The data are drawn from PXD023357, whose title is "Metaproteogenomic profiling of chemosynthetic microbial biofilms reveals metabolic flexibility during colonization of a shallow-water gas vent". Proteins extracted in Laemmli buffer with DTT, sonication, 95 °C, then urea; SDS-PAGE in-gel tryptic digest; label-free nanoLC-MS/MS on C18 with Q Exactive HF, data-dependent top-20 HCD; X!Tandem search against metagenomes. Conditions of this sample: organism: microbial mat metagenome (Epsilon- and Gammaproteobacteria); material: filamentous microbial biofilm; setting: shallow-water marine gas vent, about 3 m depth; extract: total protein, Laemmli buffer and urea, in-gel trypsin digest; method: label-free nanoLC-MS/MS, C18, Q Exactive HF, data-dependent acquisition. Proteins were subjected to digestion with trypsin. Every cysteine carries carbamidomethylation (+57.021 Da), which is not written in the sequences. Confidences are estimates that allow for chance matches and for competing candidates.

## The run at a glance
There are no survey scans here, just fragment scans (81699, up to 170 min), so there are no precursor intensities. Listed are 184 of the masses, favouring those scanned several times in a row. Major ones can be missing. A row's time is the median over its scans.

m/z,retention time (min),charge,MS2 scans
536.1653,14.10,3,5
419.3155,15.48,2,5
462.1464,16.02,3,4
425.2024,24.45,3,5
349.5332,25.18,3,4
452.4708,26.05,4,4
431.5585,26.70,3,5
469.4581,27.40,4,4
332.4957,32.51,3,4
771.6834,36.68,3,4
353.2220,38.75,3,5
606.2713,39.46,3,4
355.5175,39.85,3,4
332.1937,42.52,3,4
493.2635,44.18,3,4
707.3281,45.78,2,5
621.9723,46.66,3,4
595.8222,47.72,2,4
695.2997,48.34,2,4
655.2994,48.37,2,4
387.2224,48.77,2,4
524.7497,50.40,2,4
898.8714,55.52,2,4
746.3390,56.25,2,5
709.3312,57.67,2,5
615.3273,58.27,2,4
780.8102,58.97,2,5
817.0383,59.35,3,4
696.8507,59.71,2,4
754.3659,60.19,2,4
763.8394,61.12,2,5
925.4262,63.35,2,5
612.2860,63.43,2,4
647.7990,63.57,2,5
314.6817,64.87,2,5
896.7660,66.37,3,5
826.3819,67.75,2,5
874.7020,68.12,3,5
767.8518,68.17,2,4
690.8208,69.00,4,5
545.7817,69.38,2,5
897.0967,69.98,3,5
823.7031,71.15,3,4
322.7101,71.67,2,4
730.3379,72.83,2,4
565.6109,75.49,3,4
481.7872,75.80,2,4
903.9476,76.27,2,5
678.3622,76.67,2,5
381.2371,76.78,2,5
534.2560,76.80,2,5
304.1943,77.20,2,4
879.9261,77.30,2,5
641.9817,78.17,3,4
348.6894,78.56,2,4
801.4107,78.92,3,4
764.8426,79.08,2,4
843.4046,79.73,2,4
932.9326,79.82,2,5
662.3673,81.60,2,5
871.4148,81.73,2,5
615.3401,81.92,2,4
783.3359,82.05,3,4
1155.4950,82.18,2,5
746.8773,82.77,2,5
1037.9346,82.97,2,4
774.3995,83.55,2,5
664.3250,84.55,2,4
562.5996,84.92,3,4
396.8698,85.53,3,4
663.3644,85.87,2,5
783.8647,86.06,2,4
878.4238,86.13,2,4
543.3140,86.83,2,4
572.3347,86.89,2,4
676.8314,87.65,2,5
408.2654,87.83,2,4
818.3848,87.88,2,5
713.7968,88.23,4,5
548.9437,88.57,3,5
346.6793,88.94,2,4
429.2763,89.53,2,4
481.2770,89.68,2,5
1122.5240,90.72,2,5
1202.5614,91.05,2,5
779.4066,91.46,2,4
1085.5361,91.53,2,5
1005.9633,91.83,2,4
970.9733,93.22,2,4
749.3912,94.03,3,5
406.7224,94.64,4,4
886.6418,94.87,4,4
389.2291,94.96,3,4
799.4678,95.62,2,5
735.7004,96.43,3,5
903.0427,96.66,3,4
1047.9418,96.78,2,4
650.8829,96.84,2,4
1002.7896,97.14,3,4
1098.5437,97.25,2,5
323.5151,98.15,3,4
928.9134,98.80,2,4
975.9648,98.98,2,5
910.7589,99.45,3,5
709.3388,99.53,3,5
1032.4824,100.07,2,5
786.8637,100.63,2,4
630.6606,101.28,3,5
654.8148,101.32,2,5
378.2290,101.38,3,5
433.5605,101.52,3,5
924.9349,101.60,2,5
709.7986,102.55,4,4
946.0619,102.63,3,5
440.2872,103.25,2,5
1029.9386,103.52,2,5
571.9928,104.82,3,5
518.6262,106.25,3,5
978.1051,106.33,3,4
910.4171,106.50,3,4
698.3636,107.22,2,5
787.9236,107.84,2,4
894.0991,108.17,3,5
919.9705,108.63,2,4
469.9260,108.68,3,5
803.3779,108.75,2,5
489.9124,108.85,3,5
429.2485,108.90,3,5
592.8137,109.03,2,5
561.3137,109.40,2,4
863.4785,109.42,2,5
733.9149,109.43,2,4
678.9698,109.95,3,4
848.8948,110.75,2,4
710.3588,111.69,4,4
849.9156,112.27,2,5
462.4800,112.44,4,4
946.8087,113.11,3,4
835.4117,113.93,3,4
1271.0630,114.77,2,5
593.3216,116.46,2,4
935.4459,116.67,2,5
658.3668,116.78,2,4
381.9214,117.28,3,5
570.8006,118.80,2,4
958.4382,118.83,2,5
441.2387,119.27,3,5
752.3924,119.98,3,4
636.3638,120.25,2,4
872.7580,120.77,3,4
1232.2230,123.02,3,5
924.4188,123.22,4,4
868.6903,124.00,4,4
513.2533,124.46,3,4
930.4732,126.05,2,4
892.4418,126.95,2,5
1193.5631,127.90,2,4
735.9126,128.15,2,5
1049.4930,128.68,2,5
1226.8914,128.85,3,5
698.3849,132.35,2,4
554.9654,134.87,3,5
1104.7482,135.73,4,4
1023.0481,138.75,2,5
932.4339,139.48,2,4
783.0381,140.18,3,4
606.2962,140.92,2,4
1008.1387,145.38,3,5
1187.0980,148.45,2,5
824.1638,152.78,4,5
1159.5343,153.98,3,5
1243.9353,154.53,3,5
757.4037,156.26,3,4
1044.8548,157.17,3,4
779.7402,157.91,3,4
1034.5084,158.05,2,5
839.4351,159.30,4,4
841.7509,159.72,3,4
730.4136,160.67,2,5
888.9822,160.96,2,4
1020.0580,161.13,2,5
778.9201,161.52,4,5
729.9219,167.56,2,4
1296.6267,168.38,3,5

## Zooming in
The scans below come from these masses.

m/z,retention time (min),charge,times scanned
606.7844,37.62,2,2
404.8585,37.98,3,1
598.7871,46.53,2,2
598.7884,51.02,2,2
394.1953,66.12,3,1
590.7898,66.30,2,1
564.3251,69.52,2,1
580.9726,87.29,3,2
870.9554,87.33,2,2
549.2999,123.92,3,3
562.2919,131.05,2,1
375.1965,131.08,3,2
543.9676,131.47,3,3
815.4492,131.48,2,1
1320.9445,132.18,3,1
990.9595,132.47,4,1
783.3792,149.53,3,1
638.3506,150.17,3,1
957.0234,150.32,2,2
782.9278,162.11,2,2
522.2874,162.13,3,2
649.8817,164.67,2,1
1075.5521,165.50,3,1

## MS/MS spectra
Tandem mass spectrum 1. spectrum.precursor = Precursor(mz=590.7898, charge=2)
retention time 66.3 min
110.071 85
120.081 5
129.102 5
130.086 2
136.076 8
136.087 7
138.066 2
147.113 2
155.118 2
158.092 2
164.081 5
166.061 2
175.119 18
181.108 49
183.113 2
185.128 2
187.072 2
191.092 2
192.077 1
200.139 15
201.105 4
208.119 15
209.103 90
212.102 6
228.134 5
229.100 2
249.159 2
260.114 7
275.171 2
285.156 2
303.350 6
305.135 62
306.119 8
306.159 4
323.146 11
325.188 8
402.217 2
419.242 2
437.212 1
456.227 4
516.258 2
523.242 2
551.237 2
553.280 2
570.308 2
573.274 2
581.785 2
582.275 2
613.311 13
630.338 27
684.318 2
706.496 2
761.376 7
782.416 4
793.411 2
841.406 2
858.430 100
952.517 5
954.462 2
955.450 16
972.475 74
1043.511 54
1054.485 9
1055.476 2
Likeliest peptide: HANPMPNLMR
Chance of being right: 0.99
Marked peaks:
ion	m/z
H immonium	110.071
y1-NH3	158.092
y1	175.119
a2	181.108
b2-H2O	191.092
int(NL-CO)	200.139
int(PM-CO)	201.105
b2	209.103
int(NP)	212.102
int(NL)	228.134
int(PM)	229.100
b3-H2O	305.135
b3-NH3	306.119
y2	306.159
b3	323.146
int(PNL)	325.188
y3-NH3	402.217
y3	419.242
int(MPNL)	456.227
y4-NH3	516.258
a5	523.242
b5	551.237
int(PMPNL)	553.280
precursor-H2O++	581.785
precursor-NH3++	582.275
y5-NH3	613.311
y5	630.338
int(PMPNLM)	684.318
y6	761.376
y7-NH3	841.406
y7	858.430
y8-NH3	955.450
y8	972.475
y9	1043.511

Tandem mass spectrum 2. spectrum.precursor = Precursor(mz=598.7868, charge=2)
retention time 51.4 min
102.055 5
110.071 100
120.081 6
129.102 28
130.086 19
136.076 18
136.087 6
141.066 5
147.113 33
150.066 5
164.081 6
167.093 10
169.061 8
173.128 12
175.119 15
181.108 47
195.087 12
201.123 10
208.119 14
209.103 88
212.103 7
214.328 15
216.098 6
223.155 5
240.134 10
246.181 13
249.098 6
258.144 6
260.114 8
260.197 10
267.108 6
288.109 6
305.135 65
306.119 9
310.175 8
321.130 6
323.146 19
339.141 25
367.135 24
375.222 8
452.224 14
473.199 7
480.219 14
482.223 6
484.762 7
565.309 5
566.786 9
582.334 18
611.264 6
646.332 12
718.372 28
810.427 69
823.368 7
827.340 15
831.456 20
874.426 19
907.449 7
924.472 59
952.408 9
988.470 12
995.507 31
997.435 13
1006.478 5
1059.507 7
Relative to scan 1, the neutral mass is about 15.99 Da heavier. Shared peaks include scan 1's b2, b3 and y1. Moved by the same mass: that scan's y5 to 646.332, y7 to 874.426, y8 to 988.470, y9 to 1059.507.
Likeliest peptide: HANPMPNLM(ox)R
Chance of being right: 0.95
Marked peaks:
ion	m/z
H immonium	110.071
y1	175.119
a2	181.108
b2	209.103
b3-H2O	305.135
b3-NH3	306.119
b3	323.146
precursor-CH4SO++	566.786
y5-CH4SO	582.334
y5	646.332
y7-CH4SO	810.427
y7	874.426
y8-CH4SO	924.472
y8	988.470
y9-CH4SO	995.507
y9	1059.507

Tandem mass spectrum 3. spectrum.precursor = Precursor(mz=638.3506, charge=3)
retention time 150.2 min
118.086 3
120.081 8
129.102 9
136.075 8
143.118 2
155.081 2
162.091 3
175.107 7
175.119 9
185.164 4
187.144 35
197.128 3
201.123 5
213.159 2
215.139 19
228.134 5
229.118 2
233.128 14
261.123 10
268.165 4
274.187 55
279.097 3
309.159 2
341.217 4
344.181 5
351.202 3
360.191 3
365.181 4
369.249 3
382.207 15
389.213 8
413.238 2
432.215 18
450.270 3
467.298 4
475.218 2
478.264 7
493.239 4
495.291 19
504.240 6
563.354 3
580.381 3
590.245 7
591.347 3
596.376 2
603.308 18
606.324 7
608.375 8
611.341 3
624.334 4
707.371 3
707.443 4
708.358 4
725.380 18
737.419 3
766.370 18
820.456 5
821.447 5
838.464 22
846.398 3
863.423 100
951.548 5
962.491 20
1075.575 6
Likeliest peptide: TLEPGLNIIVPYVDDVR
Chance of being right: 0.99
Marked peaks:
ion	m/z
Y immonium	136.075
int(PG)	155.081
y1	175.119
int(IV-CO)	185.164
a2	187.144
b2-H2O	197.128
int(IV)	213.159
b2	215.139
int(LN)	228.134
int(PY-CO)	233.128
int(PY)	261.123
int(PGL)	268.165
y2	274.187
int(LNI)	341.217
b3	344.181
int(VPY)	360.191
int(PGLN)	382.207
y3	389.213
y7++	432.215
int(PYVD)	475.218
int(PGLNI)	495.291
y4	504.240
int(PYVDD)	590.245
y5	603.308
int(PGLNII)	608.375
b6	611.341
b7-H2O	707.371
b7-NH3	708.358
b7	725.380
y6	766.370
b8-H2O	820.456
b8	838.464
y7-NH3	846.398
y7	863.423
b9	951.548
y8	962.491
y9	1075.575

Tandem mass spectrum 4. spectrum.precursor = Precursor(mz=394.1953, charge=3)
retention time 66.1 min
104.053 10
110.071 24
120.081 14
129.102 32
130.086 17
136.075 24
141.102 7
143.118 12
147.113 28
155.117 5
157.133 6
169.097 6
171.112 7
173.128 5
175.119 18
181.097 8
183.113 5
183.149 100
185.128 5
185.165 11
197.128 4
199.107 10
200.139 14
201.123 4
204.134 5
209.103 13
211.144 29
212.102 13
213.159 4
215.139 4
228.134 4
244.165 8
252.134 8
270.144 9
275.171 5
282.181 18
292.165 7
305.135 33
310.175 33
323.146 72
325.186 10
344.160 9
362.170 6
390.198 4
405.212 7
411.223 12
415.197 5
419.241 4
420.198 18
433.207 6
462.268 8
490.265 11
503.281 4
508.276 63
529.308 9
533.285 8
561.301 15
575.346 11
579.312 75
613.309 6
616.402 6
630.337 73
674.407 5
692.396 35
Same neutral mass as scan 1, at another charge and at about the same time. Recurring here: scan 1's b2, b3, y1, y3 and y5.
Likeliest peptide: HANPMPNLMR
Chance of being right: 0.99
Marked peaks:
ion	m/z
M immonium	104.053
H immonium	110.071
y1	175.119
b2	209.103
b3-H2O	305.135
b3	323.146
int(PNL)	325.186
y3	419.241
b4	420.198
y4	533.285
y5-NH3	613.309
y5	630.337

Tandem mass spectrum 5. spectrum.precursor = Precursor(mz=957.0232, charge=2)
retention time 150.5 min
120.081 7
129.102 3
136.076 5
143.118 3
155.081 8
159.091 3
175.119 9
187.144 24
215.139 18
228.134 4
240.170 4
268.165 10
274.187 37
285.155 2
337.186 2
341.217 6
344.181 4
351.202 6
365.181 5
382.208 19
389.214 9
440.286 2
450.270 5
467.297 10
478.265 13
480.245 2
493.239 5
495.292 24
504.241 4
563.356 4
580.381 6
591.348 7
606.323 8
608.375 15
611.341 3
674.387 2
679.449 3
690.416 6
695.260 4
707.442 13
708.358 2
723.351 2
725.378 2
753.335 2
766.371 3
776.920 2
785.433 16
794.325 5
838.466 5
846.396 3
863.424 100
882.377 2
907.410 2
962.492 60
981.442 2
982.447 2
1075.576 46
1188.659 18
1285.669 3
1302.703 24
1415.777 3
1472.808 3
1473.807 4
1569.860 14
Same neutral mass as scan 3, at another charge and at about the same time. The peaks in common include that scan's y1, y2, y3, y4, y6, y7, y8 and y9.
Likeliest peptide: TLEPGLNIIVPYVDDVR
Chance of being right: 0.99
Marked peaks:
ion	m/z
Y immonium	136.076
int(PG)	155.081
y1	175.119
a2	187.144
b2	215.139
int(LN)	228.134
int(PGL)	268.165
y2	274.187
int(GLN)	285.155
int(LNI)	341.217
b3	344.181
int(PGLN)	382.208
y3	389.214
int(NIIV)	440.286
b5-H2O	480.245
int(PGLNI)	495.292
y4	504.241
int(PGLNII)	608.375
b6	611.341
b7-NH3	708.358
b7	725.378
y6	766.371
y14-NH3++	776.920
y14++	785.433
b8	838.466
y7-NH3	846.396
y7	863.424
y8	962.492
y9	1075.576
y10	1188.659
y11-NH3	1285.669
y11	1302.703
y12	1415.777
y13	1472.808
y13 13C	1473.807
y14	1569.860

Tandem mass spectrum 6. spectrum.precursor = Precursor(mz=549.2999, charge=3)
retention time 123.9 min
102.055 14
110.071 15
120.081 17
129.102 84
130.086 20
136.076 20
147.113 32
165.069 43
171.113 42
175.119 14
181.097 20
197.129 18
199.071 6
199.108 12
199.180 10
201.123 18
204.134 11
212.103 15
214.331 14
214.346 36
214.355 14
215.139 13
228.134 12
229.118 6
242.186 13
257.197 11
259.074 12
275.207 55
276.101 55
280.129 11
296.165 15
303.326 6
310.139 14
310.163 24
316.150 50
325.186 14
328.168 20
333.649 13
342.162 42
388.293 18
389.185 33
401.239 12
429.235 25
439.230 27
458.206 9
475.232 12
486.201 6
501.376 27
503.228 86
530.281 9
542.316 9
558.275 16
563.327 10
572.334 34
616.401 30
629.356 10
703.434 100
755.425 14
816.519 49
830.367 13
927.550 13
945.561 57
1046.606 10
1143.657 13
Likeliest peptide: M(ox)QLNPTEISDLIKK
Chance of being right: 0.99
Marked peaks:
ion	m/z
E immonium	102.055
y1-H2O	129.102
y1-NH3	130.086
y1	147.113
int(PT-CO)	171.113
int(PT-H2O)	181.097
int(PT)	199.108
int(IS)	201.123
b2-CH4SO	212.103
int(LN)	228.134
int(DL)	229.118
int(IK)	242.186
y2-H2O	257.197
b2-NH3	259.074
y2	275.207
b2	276.101
int(ISD)	316.150
b3-CH4SO	325.186
y3	388.293
b3	389.185
int(ISDL)	429.235
b4-CH4SO	439.230
a4	475.232
b4-NH3	486.201
y4	501.376
b4	503.228
y10-H2O++	563.327
y10++	572.334
y5	616.401
y11++	629.356
y6	703.434
y7	816.519
b7	830.367
y8-H2O	927.550
y8	945.561
y9	1046.606
y10	1143.657

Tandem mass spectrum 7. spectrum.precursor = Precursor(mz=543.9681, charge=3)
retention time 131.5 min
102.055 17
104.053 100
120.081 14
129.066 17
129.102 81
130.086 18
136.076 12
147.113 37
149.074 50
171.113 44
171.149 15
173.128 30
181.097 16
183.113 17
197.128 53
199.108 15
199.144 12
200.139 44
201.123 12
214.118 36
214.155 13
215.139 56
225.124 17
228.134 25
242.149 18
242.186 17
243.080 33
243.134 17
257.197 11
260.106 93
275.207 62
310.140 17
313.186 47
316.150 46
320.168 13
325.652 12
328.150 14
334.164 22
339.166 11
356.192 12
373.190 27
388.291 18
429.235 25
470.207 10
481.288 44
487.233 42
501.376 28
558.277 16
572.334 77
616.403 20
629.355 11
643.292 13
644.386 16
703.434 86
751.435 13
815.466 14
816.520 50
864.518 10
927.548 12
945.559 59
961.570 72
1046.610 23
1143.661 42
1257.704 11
Against scan 6, this peptide measures about 16.00 Da lighter. Shared peaks include that scan's y5, y6, y7, y8, y9, y10, y10++ and y11++. Shifted by that mass: scan 6's b2 to 260.106, b3 to 373.190, b4 to 487.233.
Likeliest peptide: MQLNPTEISDLIKK
Chance of being right: 0.99
Marked peaks:
ion	m/z
E immonium	102.055
M immonium	104.053
y1-H2O	129.102
y1-NH3	130.086
y1	147.113
int(PT-CO)	171.113
int(IS-CO)	173.128
int(PT-H2O)	181.097
int(IS-H2O)	183.113
int(PT)	199.108
int(LN-CO)	200.139
int(IS)	201.123
int(QL-CO)	214.155
int(EI-CO)	215.139
int(EI-H2O)	225.124
int(LN)	228.134
int(QL)	242.149
int(IK)	242.186
b2-NH3	243.080
int(EI)	243.134
y2-H2O	257.197
b2	260.106
y2	275.207
int(PTE-H2O)	310.140
int(ISD)	316.150
int(PTE)	328.150
int(QLN)	356.192
b3	373.190
y3	388.291
int(ISDL)	429.235
b4-NH3	470.207
b4	487.233
y4	501.376
y10++	572.334
y5	616.403
y11++	629.355
int(PTEISD)	643.292
y6	703.434
y7	816.520
y8-H2O	927.548
y8	945.559
y9	1046.610
y10	1143.661
y11	1257.704

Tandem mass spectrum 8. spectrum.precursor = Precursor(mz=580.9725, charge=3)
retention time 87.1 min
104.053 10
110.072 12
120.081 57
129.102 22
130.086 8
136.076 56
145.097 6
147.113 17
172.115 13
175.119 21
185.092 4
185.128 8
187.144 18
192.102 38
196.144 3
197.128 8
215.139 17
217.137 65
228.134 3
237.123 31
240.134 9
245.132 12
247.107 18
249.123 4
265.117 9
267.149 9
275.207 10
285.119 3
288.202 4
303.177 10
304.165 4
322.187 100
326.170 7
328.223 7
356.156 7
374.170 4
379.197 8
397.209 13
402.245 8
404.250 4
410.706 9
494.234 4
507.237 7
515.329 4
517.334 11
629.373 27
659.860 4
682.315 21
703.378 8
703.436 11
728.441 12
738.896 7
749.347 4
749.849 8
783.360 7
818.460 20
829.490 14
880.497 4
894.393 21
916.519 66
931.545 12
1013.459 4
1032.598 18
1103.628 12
Likeliest peptide: YTASGGTATLDSVIEKK
Chance of being right: 0.99
Marked peaks:
ion	m/z
y1-H2O	129.102
y1-NH3	130.086
Y immonium	136.076
y1	147.113
a2	237.123
b2-H2O	247.107
b2	265.117
y2	275.207
y3	404.250
y4	517.334
y13++	659.860
y14++	703.378
y6	703.436
y15++	738.896
y7	818.460
y8	931.545
y9	1032.598
y10	1103.628

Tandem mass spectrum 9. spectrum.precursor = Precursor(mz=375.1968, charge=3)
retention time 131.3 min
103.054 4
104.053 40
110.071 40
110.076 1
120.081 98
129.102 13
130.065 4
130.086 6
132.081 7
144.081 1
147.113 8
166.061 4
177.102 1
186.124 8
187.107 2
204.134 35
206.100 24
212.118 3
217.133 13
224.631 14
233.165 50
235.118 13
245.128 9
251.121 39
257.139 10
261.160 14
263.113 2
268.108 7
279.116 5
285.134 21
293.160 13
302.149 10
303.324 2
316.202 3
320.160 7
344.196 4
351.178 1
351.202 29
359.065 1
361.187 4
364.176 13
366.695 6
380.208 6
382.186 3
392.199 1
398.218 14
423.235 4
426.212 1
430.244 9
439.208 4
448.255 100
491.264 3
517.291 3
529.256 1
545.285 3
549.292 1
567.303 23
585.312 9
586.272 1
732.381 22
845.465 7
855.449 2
Likeliest peptide: MFLFHPFGK
Chance of being right: 0.99
Marked peaks:
ion	m/z
M immonium	104.053
H immonium	110.071
F immonium	120.081
y1-H2O	129.102
y1-NH3	130.086
y1	147.113
y2-H2O	186.124
y2-NH3	187.107
y2	204.134
int(PF-CO)	217.133
y4++	224.631
int(FL-CO)	233.165
int(HP)	235.118
int(PF)	245.128
a2	251.121
int(FH-CO)	257.139
int(FL)	261.160
b2	279.116
int(FH)	285.134
y5++	293.160
int(PFG)	302.149
y3	351.202
y6++	366.695
int(FHP)	382.186
b3	392.199
int(LFH)	398.218
y7++	423.235
y4-H2O	430.244
int(HPFG)	439.208
y4	448.255
int(FHPF)	529.256
int(FLFH)	545.285
y5	585.312
y6	732.381
y7	845.465

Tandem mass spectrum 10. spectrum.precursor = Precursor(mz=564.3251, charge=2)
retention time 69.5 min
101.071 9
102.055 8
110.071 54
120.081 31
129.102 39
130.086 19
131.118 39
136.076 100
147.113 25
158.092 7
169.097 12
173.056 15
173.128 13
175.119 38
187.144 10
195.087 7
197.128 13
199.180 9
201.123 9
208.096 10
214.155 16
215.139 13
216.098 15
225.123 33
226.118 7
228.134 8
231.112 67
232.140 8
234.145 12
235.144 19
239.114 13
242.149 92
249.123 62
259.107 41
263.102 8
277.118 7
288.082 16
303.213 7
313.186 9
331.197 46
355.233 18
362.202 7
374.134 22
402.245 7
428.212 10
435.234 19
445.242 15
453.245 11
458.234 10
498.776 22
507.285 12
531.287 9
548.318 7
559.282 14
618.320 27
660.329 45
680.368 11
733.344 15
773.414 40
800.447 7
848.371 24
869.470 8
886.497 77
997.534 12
Likeliest peptide: IQLLTNNPSK
Chance of being right: 0.99
Marked peaks:
ion	m/z
Q immonium	101.071
y1-H2O	129.102
y1-NH3	130.086
y1	147.113
a2	214.155
b2-NH3	225.123
y2	234.145
b2	242.149
y3-H2O	313.186
y3	331.197
b3	355.233
y4-NH3	428.212
y4	445.242
y9-H2O++	498.776
y5	559.282
y6	660.329
y7	773.414
y8-NH3	869.470
y8	886.497
y9-NH3	997.534

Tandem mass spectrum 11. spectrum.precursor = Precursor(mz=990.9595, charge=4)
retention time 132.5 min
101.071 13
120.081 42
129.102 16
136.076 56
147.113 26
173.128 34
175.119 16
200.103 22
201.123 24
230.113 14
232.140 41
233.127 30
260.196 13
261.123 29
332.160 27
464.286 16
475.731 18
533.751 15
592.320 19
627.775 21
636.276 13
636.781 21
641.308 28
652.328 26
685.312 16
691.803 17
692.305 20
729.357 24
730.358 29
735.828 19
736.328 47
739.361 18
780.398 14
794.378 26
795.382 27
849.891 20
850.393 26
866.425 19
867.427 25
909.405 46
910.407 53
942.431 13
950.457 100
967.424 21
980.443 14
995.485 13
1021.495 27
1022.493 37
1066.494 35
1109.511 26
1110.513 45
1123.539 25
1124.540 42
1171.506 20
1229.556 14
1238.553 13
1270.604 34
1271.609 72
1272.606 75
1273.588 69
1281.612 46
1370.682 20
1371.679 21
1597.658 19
Likeliest peptide: FHHISTDEVYGTLNETDLFTEETPYAPNSPYSASK
Chance of being right: 0.90
Marked peaks:
ion	m/z
F immonium	120.081
y1-H2O	129.102
Y immonium	136.076
y1	147.113
int(PYA)	332.160
y9++	475.731
b9++	533.751
y12++	641.308
y6	652.328
b12-H2O++	685.312
y7	739.361
y9	950.457
b8	967.424
b17++	980.443
y10	1021.495
b9	1066.494
y20++	1109.511
b19++	1110.513
b10	1229.556
y12	1281.612

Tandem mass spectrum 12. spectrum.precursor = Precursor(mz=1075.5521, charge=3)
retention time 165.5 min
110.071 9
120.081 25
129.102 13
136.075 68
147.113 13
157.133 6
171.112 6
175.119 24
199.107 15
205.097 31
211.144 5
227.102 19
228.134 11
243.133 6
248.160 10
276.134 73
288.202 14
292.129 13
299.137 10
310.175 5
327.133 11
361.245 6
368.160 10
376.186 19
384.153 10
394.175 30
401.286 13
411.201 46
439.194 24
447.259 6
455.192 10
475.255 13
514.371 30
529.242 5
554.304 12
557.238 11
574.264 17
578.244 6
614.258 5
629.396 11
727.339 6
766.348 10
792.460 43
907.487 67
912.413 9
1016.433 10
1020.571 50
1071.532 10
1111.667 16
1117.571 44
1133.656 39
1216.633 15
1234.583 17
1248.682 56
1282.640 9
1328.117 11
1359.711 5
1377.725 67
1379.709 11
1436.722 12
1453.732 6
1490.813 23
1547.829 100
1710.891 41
Likeliest peptide: FLDVPIAITDATN(deam)LTEAGYVGEDVENILTK picked at isotope +2
Chance of being right: 0.80
Competing matches: FLDVPIAITDATNLTEAGYVGEDVENILTK picked at isotope +3 (0.10)
Marked peaks under the best match:
ion	m/z
F immonium	120.081
y1-H2O	129.102
Y immonium	136.075
y1	147.113
y2	248.160
y3	361.245
b3	376.186
a4	447.259
b4	475.255
y10	1117.571
y11	1216.633
y12	1379.709
y13	1436.722

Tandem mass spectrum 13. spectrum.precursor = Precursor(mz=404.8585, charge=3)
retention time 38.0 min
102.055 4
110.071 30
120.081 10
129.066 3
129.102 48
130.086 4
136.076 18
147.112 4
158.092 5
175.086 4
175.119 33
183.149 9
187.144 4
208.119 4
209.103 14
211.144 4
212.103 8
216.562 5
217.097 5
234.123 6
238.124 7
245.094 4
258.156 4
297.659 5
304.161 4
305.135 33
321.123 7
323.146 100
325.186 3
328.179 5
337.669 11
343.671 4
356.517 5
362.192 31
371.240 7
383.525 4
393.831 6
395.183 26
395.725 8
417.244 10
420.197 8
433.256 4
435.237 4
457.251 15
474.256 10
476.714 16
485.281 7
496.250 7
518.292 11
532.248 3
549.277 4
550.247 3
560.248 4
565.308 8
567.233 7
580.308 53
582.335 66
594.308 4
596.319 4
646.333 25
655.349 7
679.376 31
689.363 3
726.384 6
Relative to scan 2, the neutral mass is about 15.99 Da heavier. Shared peaks include that scan's b2, b3, y1 and y5.
Likeliest peptide: HANPM(ox)PNLM(ox)R
Chance of being right: 0.99
Marked peaks:
ion	m/z
H immonium	110.071
y1-NH3	158.092
y1	175.119
b2	209.103
y2-CH4SO	258.156
b3-H2O	305.135
b3	323.146
int(PNL)	325.186
y3-CH4SO	371.240
precursor-CH4SO+++	383.525
b4	420.197
y3	435.237
y4-CH4SO	485.281
y4-NH3	532.248
y4	549.277
b5	567.233
y5-CH4SO	582.335
y5	646.333

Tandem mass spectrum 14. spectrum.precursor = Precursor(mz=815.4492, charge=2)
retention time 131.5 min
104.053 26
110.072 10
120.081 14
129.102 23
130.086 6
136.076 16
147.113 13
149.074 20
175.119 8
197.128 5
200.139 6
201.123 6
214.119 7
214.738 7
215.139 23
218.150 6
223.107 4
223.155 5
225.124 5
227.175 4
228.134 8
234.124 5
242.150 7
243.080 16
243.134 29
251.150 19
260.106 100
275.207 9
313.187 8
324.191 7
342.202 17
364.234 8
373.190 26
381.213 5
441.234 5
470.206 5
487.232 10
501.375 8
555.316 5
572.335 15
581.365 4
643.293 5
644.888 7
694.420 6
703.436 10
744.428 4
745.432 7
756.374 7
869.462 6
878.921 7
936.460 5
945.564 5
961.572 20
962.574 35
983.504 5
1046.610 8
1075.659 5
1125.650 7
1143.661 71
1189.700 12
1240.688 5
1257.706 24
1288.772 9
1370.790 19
The same neutral mass as scan 7, at another charge and at about the same time. The peaks in common include that scan's y2, y4, y6, y8, y9, y10, y10++ and y11.
Likeliest peptide: MQLNPTEISDLIKK
Chance of being right: 0.99
Marked peaks:
ion	m/z
M immonium	104.053
y1-H2O	129.102
y1-NH3	130.086
y1	147.113
int(LN-CO)	200.139
int(IS)	201.123
int(EI-CO)	215.139
int(EI-H2O)	225.124
int(LI)	227.175
int(LN)	228.134
int(QL)	242.150
b2-NH3	243.080
int(EI)	243.134
b2	260.106
y2	275.207
int(DLI)	342.202
b3	373.190
int(PTEI)	441.234
b4-NH3	470.206
b4	487.232
y4	501.375
y10++	572.335
int(PTEISD)	643.293
y6	703.436
y8	945.564
y9	1046.610
y10-H2O	1125.650
y10	1143.661
y11-NH3	1240.688
y11	1257.706
y12	1370.790

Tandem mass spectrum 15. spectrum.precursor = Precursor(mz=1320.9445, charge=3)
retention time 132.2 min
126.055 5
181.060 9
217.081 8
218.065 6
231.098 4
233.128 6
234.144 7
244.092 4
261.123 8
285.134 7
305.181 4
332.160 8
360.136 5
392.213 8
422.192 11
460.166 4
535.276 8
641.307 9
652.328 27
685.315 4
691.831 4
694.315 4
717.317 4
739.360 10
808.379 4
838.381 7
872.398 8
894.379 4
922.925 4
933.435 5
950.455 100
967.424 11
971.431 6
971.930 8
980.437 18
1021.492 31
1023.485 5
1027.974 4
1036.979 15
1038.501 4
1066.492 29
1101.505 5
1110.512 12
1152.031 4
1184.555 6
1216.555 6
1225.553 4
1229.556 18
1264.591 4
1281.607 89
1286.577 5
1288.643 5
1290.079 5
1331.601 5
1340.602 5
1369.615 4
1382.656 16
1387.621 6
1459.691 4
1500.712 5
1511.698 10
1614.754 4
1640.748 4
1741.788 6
The same neutral mass as scan 11, at another charge and at about the same time. The peaks in common include that scan's b17++, b19++, y6, y7, y9, y10, y12 and y12++.
Likeliest peptide: FHHISTDEVYGTLNETDLFTEETPYAPNSPYSASK
Chance of being right: 0.99
Marked peaks:
ion	m/z
int(TD)	217.081
int(ET)	231.098
int(PY-CO)	233.128
y2	234.144
int(NE)	244.092
int(PY)	261.123
b2	285.134
y3	305.181
int(PYA)	332.160
int(TEE)	360.136
y4	392.213
b3	422.192
int(NETD)	460.166
b4	535.276
y12++	641.307
y6	652.328
b12-H2O++	685.315
y13++	691.831
b12++	694.315
y7	739.360
b7	838.381
b15++	872.398
b16++	922.925
y9-NH3	933.435
y9	950.455
b8	967.424
b17-H2O++	971.431
b17-NH3++	971.930
b17++	980.437
y10	1021.492
b18-H2O++	1027.974
b18++	1036.979
a9	1038.501
b9	1066.492
b19-H2O++	1101.505
b19++	1110.512
b20-H2O++	1152.031
y11	1184.555
b21-H2O++	1216.555
b21++	1225.553
b10	1229.556
y12-NH3	1264.591
y12	1281.607
b11	1286.577
b22++	1290.079
b23-H2O++	1331.601
b23++	1340.602
b12-H2O	1369.615
y13	1382.656
b12	1387.621
b13	1500.712
y14	1511.698
b14	1614.754
y15	1640.748
y16	1741.788

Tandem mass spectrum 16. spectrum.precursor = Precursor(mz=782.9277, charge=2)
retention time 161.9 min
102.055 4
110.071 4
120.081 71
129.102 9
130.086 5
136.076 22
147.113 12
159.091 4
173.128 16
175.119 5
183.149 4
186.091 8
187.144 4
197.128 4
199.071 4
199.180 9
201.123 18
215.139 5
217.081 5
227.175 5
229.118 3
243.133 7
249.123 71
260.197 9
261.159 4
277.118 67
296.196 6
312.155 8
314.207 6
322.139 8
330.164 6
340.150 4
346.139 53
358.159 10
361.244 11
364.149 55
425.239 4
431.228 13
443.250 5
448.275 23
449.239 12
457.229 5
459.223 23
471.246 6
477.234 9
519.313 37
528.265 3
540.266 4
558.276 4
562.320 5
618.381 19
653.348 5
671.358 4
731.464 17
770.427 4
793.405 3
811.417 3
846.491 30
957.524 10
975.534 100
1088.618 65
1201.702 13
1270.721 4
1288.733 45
Likeliest peptide: no peptide assigned

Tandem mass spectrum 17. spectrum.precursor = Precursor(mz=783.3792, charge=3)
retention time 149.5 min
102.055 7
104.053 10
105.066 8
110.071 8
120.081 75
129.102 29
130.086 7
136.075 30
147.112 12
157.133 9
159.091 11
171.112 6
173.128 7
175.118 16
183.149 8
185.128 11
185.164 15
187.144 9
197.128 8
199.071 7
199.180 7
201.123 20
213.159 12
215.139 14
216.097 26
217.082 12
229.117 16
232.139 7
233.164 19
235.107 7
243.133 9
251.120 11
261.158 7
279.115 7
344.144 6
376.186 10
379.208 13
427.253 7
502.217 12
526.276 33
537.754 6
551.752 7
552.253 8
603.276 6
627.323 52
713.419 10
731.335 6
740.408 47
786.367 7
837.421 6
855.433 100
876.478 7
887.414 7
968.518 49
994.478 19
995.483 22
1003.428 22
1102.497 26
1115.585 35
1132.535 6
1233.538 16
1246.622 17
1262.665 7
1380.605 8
Likeliest peptide: SQTGEQKDEVMFIDLTFFGR
Chance of being right: 0.99
Marked peaks:
ion	m/z
E immonium	102.055
M immonium	104.053
F immonium	120.081
y1	175.118
int(LT-CO)	187.144
int(LT-H2O)	197.128
b2-NH3	199.071
int(EV-CO)	201.123
int(LT)	215.139
b2	216.097
int(EV)	229.117
y2	232.139
int(FI-CO)	233.164
int(MF-CO)	251.120
int(FI)	261.158
int(MF)	279.115
int(DEV)	344.144
int(FID)	376.186
y3	379.208
b9++	502.217
y4	526.276
b10++	551.752
b10++ 13C	552.253
y5	627.323
y6	740.408
y7-H2O	837.421
y7	855.433
y8	968.518
b9	1003.428
b10	1102.497
y9	1115.585
b11	1233.538
y10	1246.622
b12	1380.605

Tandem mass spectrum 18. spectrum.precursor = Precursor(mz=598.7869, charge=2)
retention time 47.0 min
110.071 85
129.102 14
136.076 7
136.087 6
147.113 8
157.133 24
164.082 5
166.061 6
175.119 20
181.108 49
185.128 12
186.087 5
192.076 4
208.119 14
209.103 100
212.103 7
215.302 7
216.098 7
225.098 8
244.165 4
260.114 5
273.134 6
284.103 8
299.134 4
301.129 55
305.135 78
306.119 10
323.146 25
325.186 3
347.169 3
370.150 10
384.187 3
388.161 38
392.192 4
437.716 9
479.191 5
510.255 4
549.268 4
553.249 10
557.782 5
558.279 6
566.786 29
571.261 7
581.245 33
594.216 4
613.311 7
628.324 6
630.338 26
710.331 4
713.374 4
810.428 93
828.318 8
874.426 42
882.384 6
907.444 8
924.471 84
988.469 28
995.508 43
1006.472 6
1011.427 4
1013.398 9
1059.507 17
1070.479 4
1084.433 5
The same precursor as scan 2, but 4 min earlier. A modification may sit on another residue here, which would move the fragments between the two sites. Shared peaks include that scan's b2, b3, y1, y7, y8 and y9.
Likeliest peptide: HANPM(ox)PNLMR
Chance of being right: 0.98
Marked peaks:
ion	m/z
H immonium	110.071
y1	175.119
a2	181.108
int(AN)	186.087
b2	209.103
int(NP)	212.103
b3-H2O	305.135
b3-NH3	306.119
b3	323.146
int(PNL)	325.186
y7++	437.716
precursor-CH4SO++	566.786
y5-NH3	613.311
y5	630.338
y6-CH4SO	713.374
y7-CH4SO	810.428
y7	874.426
y8-CH4SO	924.471
y8	988.469
y9-CH4SO	995.508
y9	1059.507

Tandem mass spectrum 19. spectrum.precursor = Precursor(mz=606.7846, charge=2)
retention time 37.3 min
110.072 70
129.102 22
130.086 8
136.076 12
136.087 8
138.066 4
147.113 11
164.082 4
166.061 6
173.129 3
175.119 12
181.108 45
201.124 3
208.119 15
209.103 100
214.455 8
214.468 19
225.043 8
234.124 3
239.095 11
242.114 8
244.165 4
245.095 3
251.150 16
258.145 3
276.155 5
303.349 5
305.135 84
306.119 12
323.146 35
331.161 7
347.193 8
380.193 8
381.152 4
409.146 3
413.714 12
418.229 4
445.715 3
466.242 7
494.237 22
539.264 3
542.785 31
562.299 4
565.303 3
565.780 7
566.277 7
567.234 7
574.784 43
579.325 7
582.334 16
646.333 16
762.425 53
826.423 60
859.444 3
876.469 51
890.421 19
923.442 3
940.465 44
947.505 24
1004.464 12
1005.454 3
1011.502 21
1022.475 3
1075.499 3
Same neutral mass as scan 13, at another charge. The peaks in common include that scan's b2, b3, b5, y1 and y5.
Likeliest peptide: HANPM(ox)PNLM(ox)R
Chance of being right: 0.98
Marked peaks:
ion	m/z
H immonium	110.072
y1	175.119
a2	181.108
b2	209.103
b3-H2O	305.135
b3-NH3	306.119
b3	323.146
b7-NH3++	381.152
y7-CH4SO++	413.714
y7++	445.715
b5	567.234
precursor-CH4SO++	574.784
y5-CH4SO	582.334
y5	646.333
y7-CH4SO	826.423
y7	890.421
y8-CH4SO	940.465
y8	1004.464
y9-CH4SO	1011.502
y9	1075.499

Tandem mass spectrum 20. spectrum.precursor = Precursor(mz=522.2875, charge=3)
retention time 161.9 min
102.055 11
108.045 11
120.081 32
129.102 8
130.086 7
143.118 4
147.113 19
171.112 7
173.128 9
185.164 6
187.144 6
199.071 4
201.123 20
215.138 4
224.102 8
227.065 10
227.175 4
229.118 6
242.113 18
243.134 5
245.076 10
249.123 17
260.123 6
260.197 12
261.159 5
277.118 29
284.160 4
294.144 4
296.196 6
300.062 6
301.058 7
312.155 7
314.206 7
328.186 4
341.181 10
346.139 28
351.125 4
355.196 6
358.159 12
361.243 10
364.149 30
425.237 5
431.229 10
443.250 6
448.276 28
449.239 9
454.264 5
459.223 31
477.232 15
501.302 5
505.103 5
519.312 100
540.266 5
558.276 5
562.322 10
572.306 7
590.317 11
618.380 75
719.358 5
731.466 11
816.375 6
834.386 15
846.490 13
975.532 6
Likeliest peptide: no reliable match

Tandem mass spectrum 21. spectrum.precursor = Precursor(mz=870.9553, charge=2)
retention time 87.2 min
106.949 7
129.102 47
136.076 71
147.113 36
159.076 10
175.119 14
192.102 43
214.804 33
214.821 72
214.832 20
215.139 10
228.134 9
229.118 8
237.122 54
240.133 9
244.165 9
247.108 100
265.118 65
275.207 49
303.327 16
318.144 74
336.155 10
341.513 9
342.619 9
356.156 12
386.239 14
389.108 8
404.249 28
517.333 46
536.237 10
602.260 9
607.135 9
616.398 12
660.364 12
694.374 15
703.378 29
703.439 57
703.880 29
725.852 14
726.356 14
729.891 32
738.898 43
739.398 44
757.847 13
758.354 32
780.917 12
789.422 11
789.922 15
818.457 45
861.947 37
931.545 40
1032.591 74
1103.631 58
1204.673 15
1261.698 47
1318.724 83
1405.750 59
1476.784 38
Same neutral mass as scan 8, at another charge and at about the same time. Recurring here: that scan's y4, y6, y7, y8, y9, y10, y14++ and y15++.
Likeliest peptide: YTASGGTATLDSVIEKK
Chance of being right: 0.99
Marked peaks:
ion	m/z
y1-H2O	129.102
Y immonium	136.076
y1	147.113
int(AS)	159.076
int(TL)	215.139
int(LD)	229.118
a2	237.122
b2-H2O	247.108
b2	265.118
y2	275.207
b3-H2O	318.144
b3	336.155
y3-H2O	386.239
y3	404.249
y4	517.333
y5	616.398
y14-H2O++	694.374
y14++	703.378
y6	703.439
y14++ 13C	703.880
y15-H2O++	729.891
y15++	738.898
y15++ 13C	739.398
y16++	789.422
y16++ 13C	789.922
y7	818.457
precursor-H2O++	861.947
y8	931.545
y9	1032.591
y10	1103.631
y11	1204.673
y12	1261.698
y13	1318.724
y14	1405.750
y15	1476.784

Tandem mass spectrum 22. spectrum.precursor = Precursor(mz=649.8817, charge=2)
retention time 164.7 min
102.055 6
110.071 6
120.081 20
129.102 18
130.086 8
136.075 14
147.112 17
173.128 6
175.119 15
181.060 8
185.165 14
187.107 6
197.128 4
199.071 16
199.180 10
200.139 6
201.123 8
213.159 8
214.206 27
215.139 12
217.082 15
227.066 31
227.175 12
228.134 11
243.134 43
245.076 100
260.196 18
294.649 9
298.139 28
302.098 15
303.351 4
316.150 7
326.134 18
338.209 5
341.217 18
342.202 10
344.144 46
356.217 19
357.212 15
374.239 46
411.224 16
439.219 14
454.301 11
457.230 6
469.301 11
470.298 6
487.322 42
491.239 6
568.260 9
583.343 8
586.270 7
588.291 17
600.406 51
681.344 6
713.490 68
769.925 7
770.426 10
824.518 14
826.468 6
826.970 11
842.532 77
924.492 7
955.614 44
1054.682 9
Likeliest peptide: EDVLEILLNLK
Chance of being right: 0.98
Marked peaks:
ion	m/z
a1	102.055
y1-H2O	129.102
y1-NH3	130.086
y1	147.112
int(VL-CO)	185.165
int(IL-CO)	199.180
int(LN-CO)	200.139
int(VL)	213.159
int(LE-CO)	215.139
a2	217.082
b2-H2O	227.066
int(IL)	227.175
int(LN)	228.134
int(LE)	243.134
b2	245.076
y2	260.196
a3	316.150
b3-H2O	326.134
int(LEI-H2O)	338.209
int(LLN)	341.217
int(VLE)	342.202
b3	344.144
int(LEI)	356.217
y3-NH3	357.212
y3	374.239
b4-H2O	439.219
int(ILLN)	454.301
b4	457.230
int(LEIL)	469.301
y4-NH3	470.298
y4	487.322
b5-H2O	568.260
b5	586.270
y5	600.406
b6-H2O	681.344
y6	713.490
y7-H2O	824.518
y7	842.532
y8	955.614
y9	1054.682

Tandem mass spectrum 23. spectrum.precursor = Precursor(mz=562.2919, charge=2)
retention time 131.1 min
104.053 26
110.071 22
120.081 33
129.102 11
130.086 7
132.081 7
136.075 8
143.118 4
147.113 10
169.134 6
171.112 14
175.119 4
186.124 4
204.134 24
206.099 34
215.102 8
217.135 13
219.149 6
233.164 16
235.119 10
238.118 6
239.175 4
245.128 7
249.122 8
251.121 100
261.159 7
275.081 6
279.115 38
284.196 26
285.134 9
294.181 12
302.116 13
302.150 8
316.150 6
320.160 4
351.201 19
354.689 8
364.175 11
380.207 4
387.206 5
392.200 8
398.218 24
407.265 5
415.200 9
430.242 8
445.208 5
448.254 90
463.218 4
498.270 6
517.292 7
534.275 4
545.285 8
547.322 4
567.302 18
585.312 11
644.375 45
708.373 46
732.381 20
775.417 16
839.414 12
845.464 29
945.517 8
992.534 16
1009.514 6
The same neutral mass as scan 9, in a different charge state and at about the same time. Shared peaks include that scan's b3, y1, y2, y3, y4, y5, y6 and y7.
Likeliest peptide: MFLFHPFGK
Chance of being right: 0.99
Marked peaks:
ion	m/z
M immonium	104.053
H immonium	110.071
F immonium	120.081
y1-H2O	129.102
y1-NH3	130.086
y1	147.113
y2-H2O	186.124
y2	204.134
int(PF-CO)	217.135
int(FL-CO)	233.164
int(HP)	235.119
int(PF)	245.128
a2	251.121
int(FL)	261.159
b2	279.115
int(FH)	285.134
int(PFG)	302.150
y3	351.201
b3	392.200
int(LFH)	398.218
y4-H2O	430.242
y4	448.254
int(FLFH)	545.285
y5	585.312
y6	732.381
y7	845.464
y8	992.534

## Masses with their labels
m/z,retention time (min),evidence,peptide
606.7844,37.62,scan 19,HANPM(ox)PNLM(ox)R
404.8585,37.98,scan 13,HANPM(ox)PNLM(ox)R
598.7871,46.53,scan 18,HANPM(ox)PNLMR
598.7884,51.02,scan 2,HANPMPNLM(ox)R
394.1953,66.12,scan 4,HANPMPNLMR
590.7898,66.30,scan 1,HANPMPNLMR
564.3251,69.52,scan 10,IQLLTNNPSK
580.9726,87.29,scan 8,YTASGGTATLDSVIEKK
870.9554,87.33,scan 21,YTASGGTATLDSVIEKK
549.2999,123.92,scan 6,M(ox)QLNPTEISDLIKK
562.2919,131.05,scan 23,MFLFHPFGK
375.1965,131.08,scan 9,MFLFHPFGK
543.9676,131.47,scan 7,MQLNPTEISDLIKK
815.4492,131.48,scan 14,MQLNPTEISDLIKK
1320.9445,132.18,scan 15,FHHISTDEVYGTLNETDLFTEETPYAPNSPYSASK
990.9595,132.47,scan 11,FHHISTDEVYGTLNETDLFTEETPYAPNSPYSASK
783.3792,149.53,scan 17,SQTGEQKDEVMFIDLTFFGR
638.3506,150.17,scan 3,TLEPGLNIIVPYVDDVR
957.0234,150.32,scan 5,TLEPGLNIIVPYVDDVR
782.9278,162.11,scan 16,unknown
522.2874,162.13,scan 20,unknown
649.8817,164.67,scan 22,EDVLEILLNLK
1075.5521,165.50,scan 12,FLDVPIAITDATN(deam)LTEAGYVGEDVENILTK picked at isotope +2 (uncertain)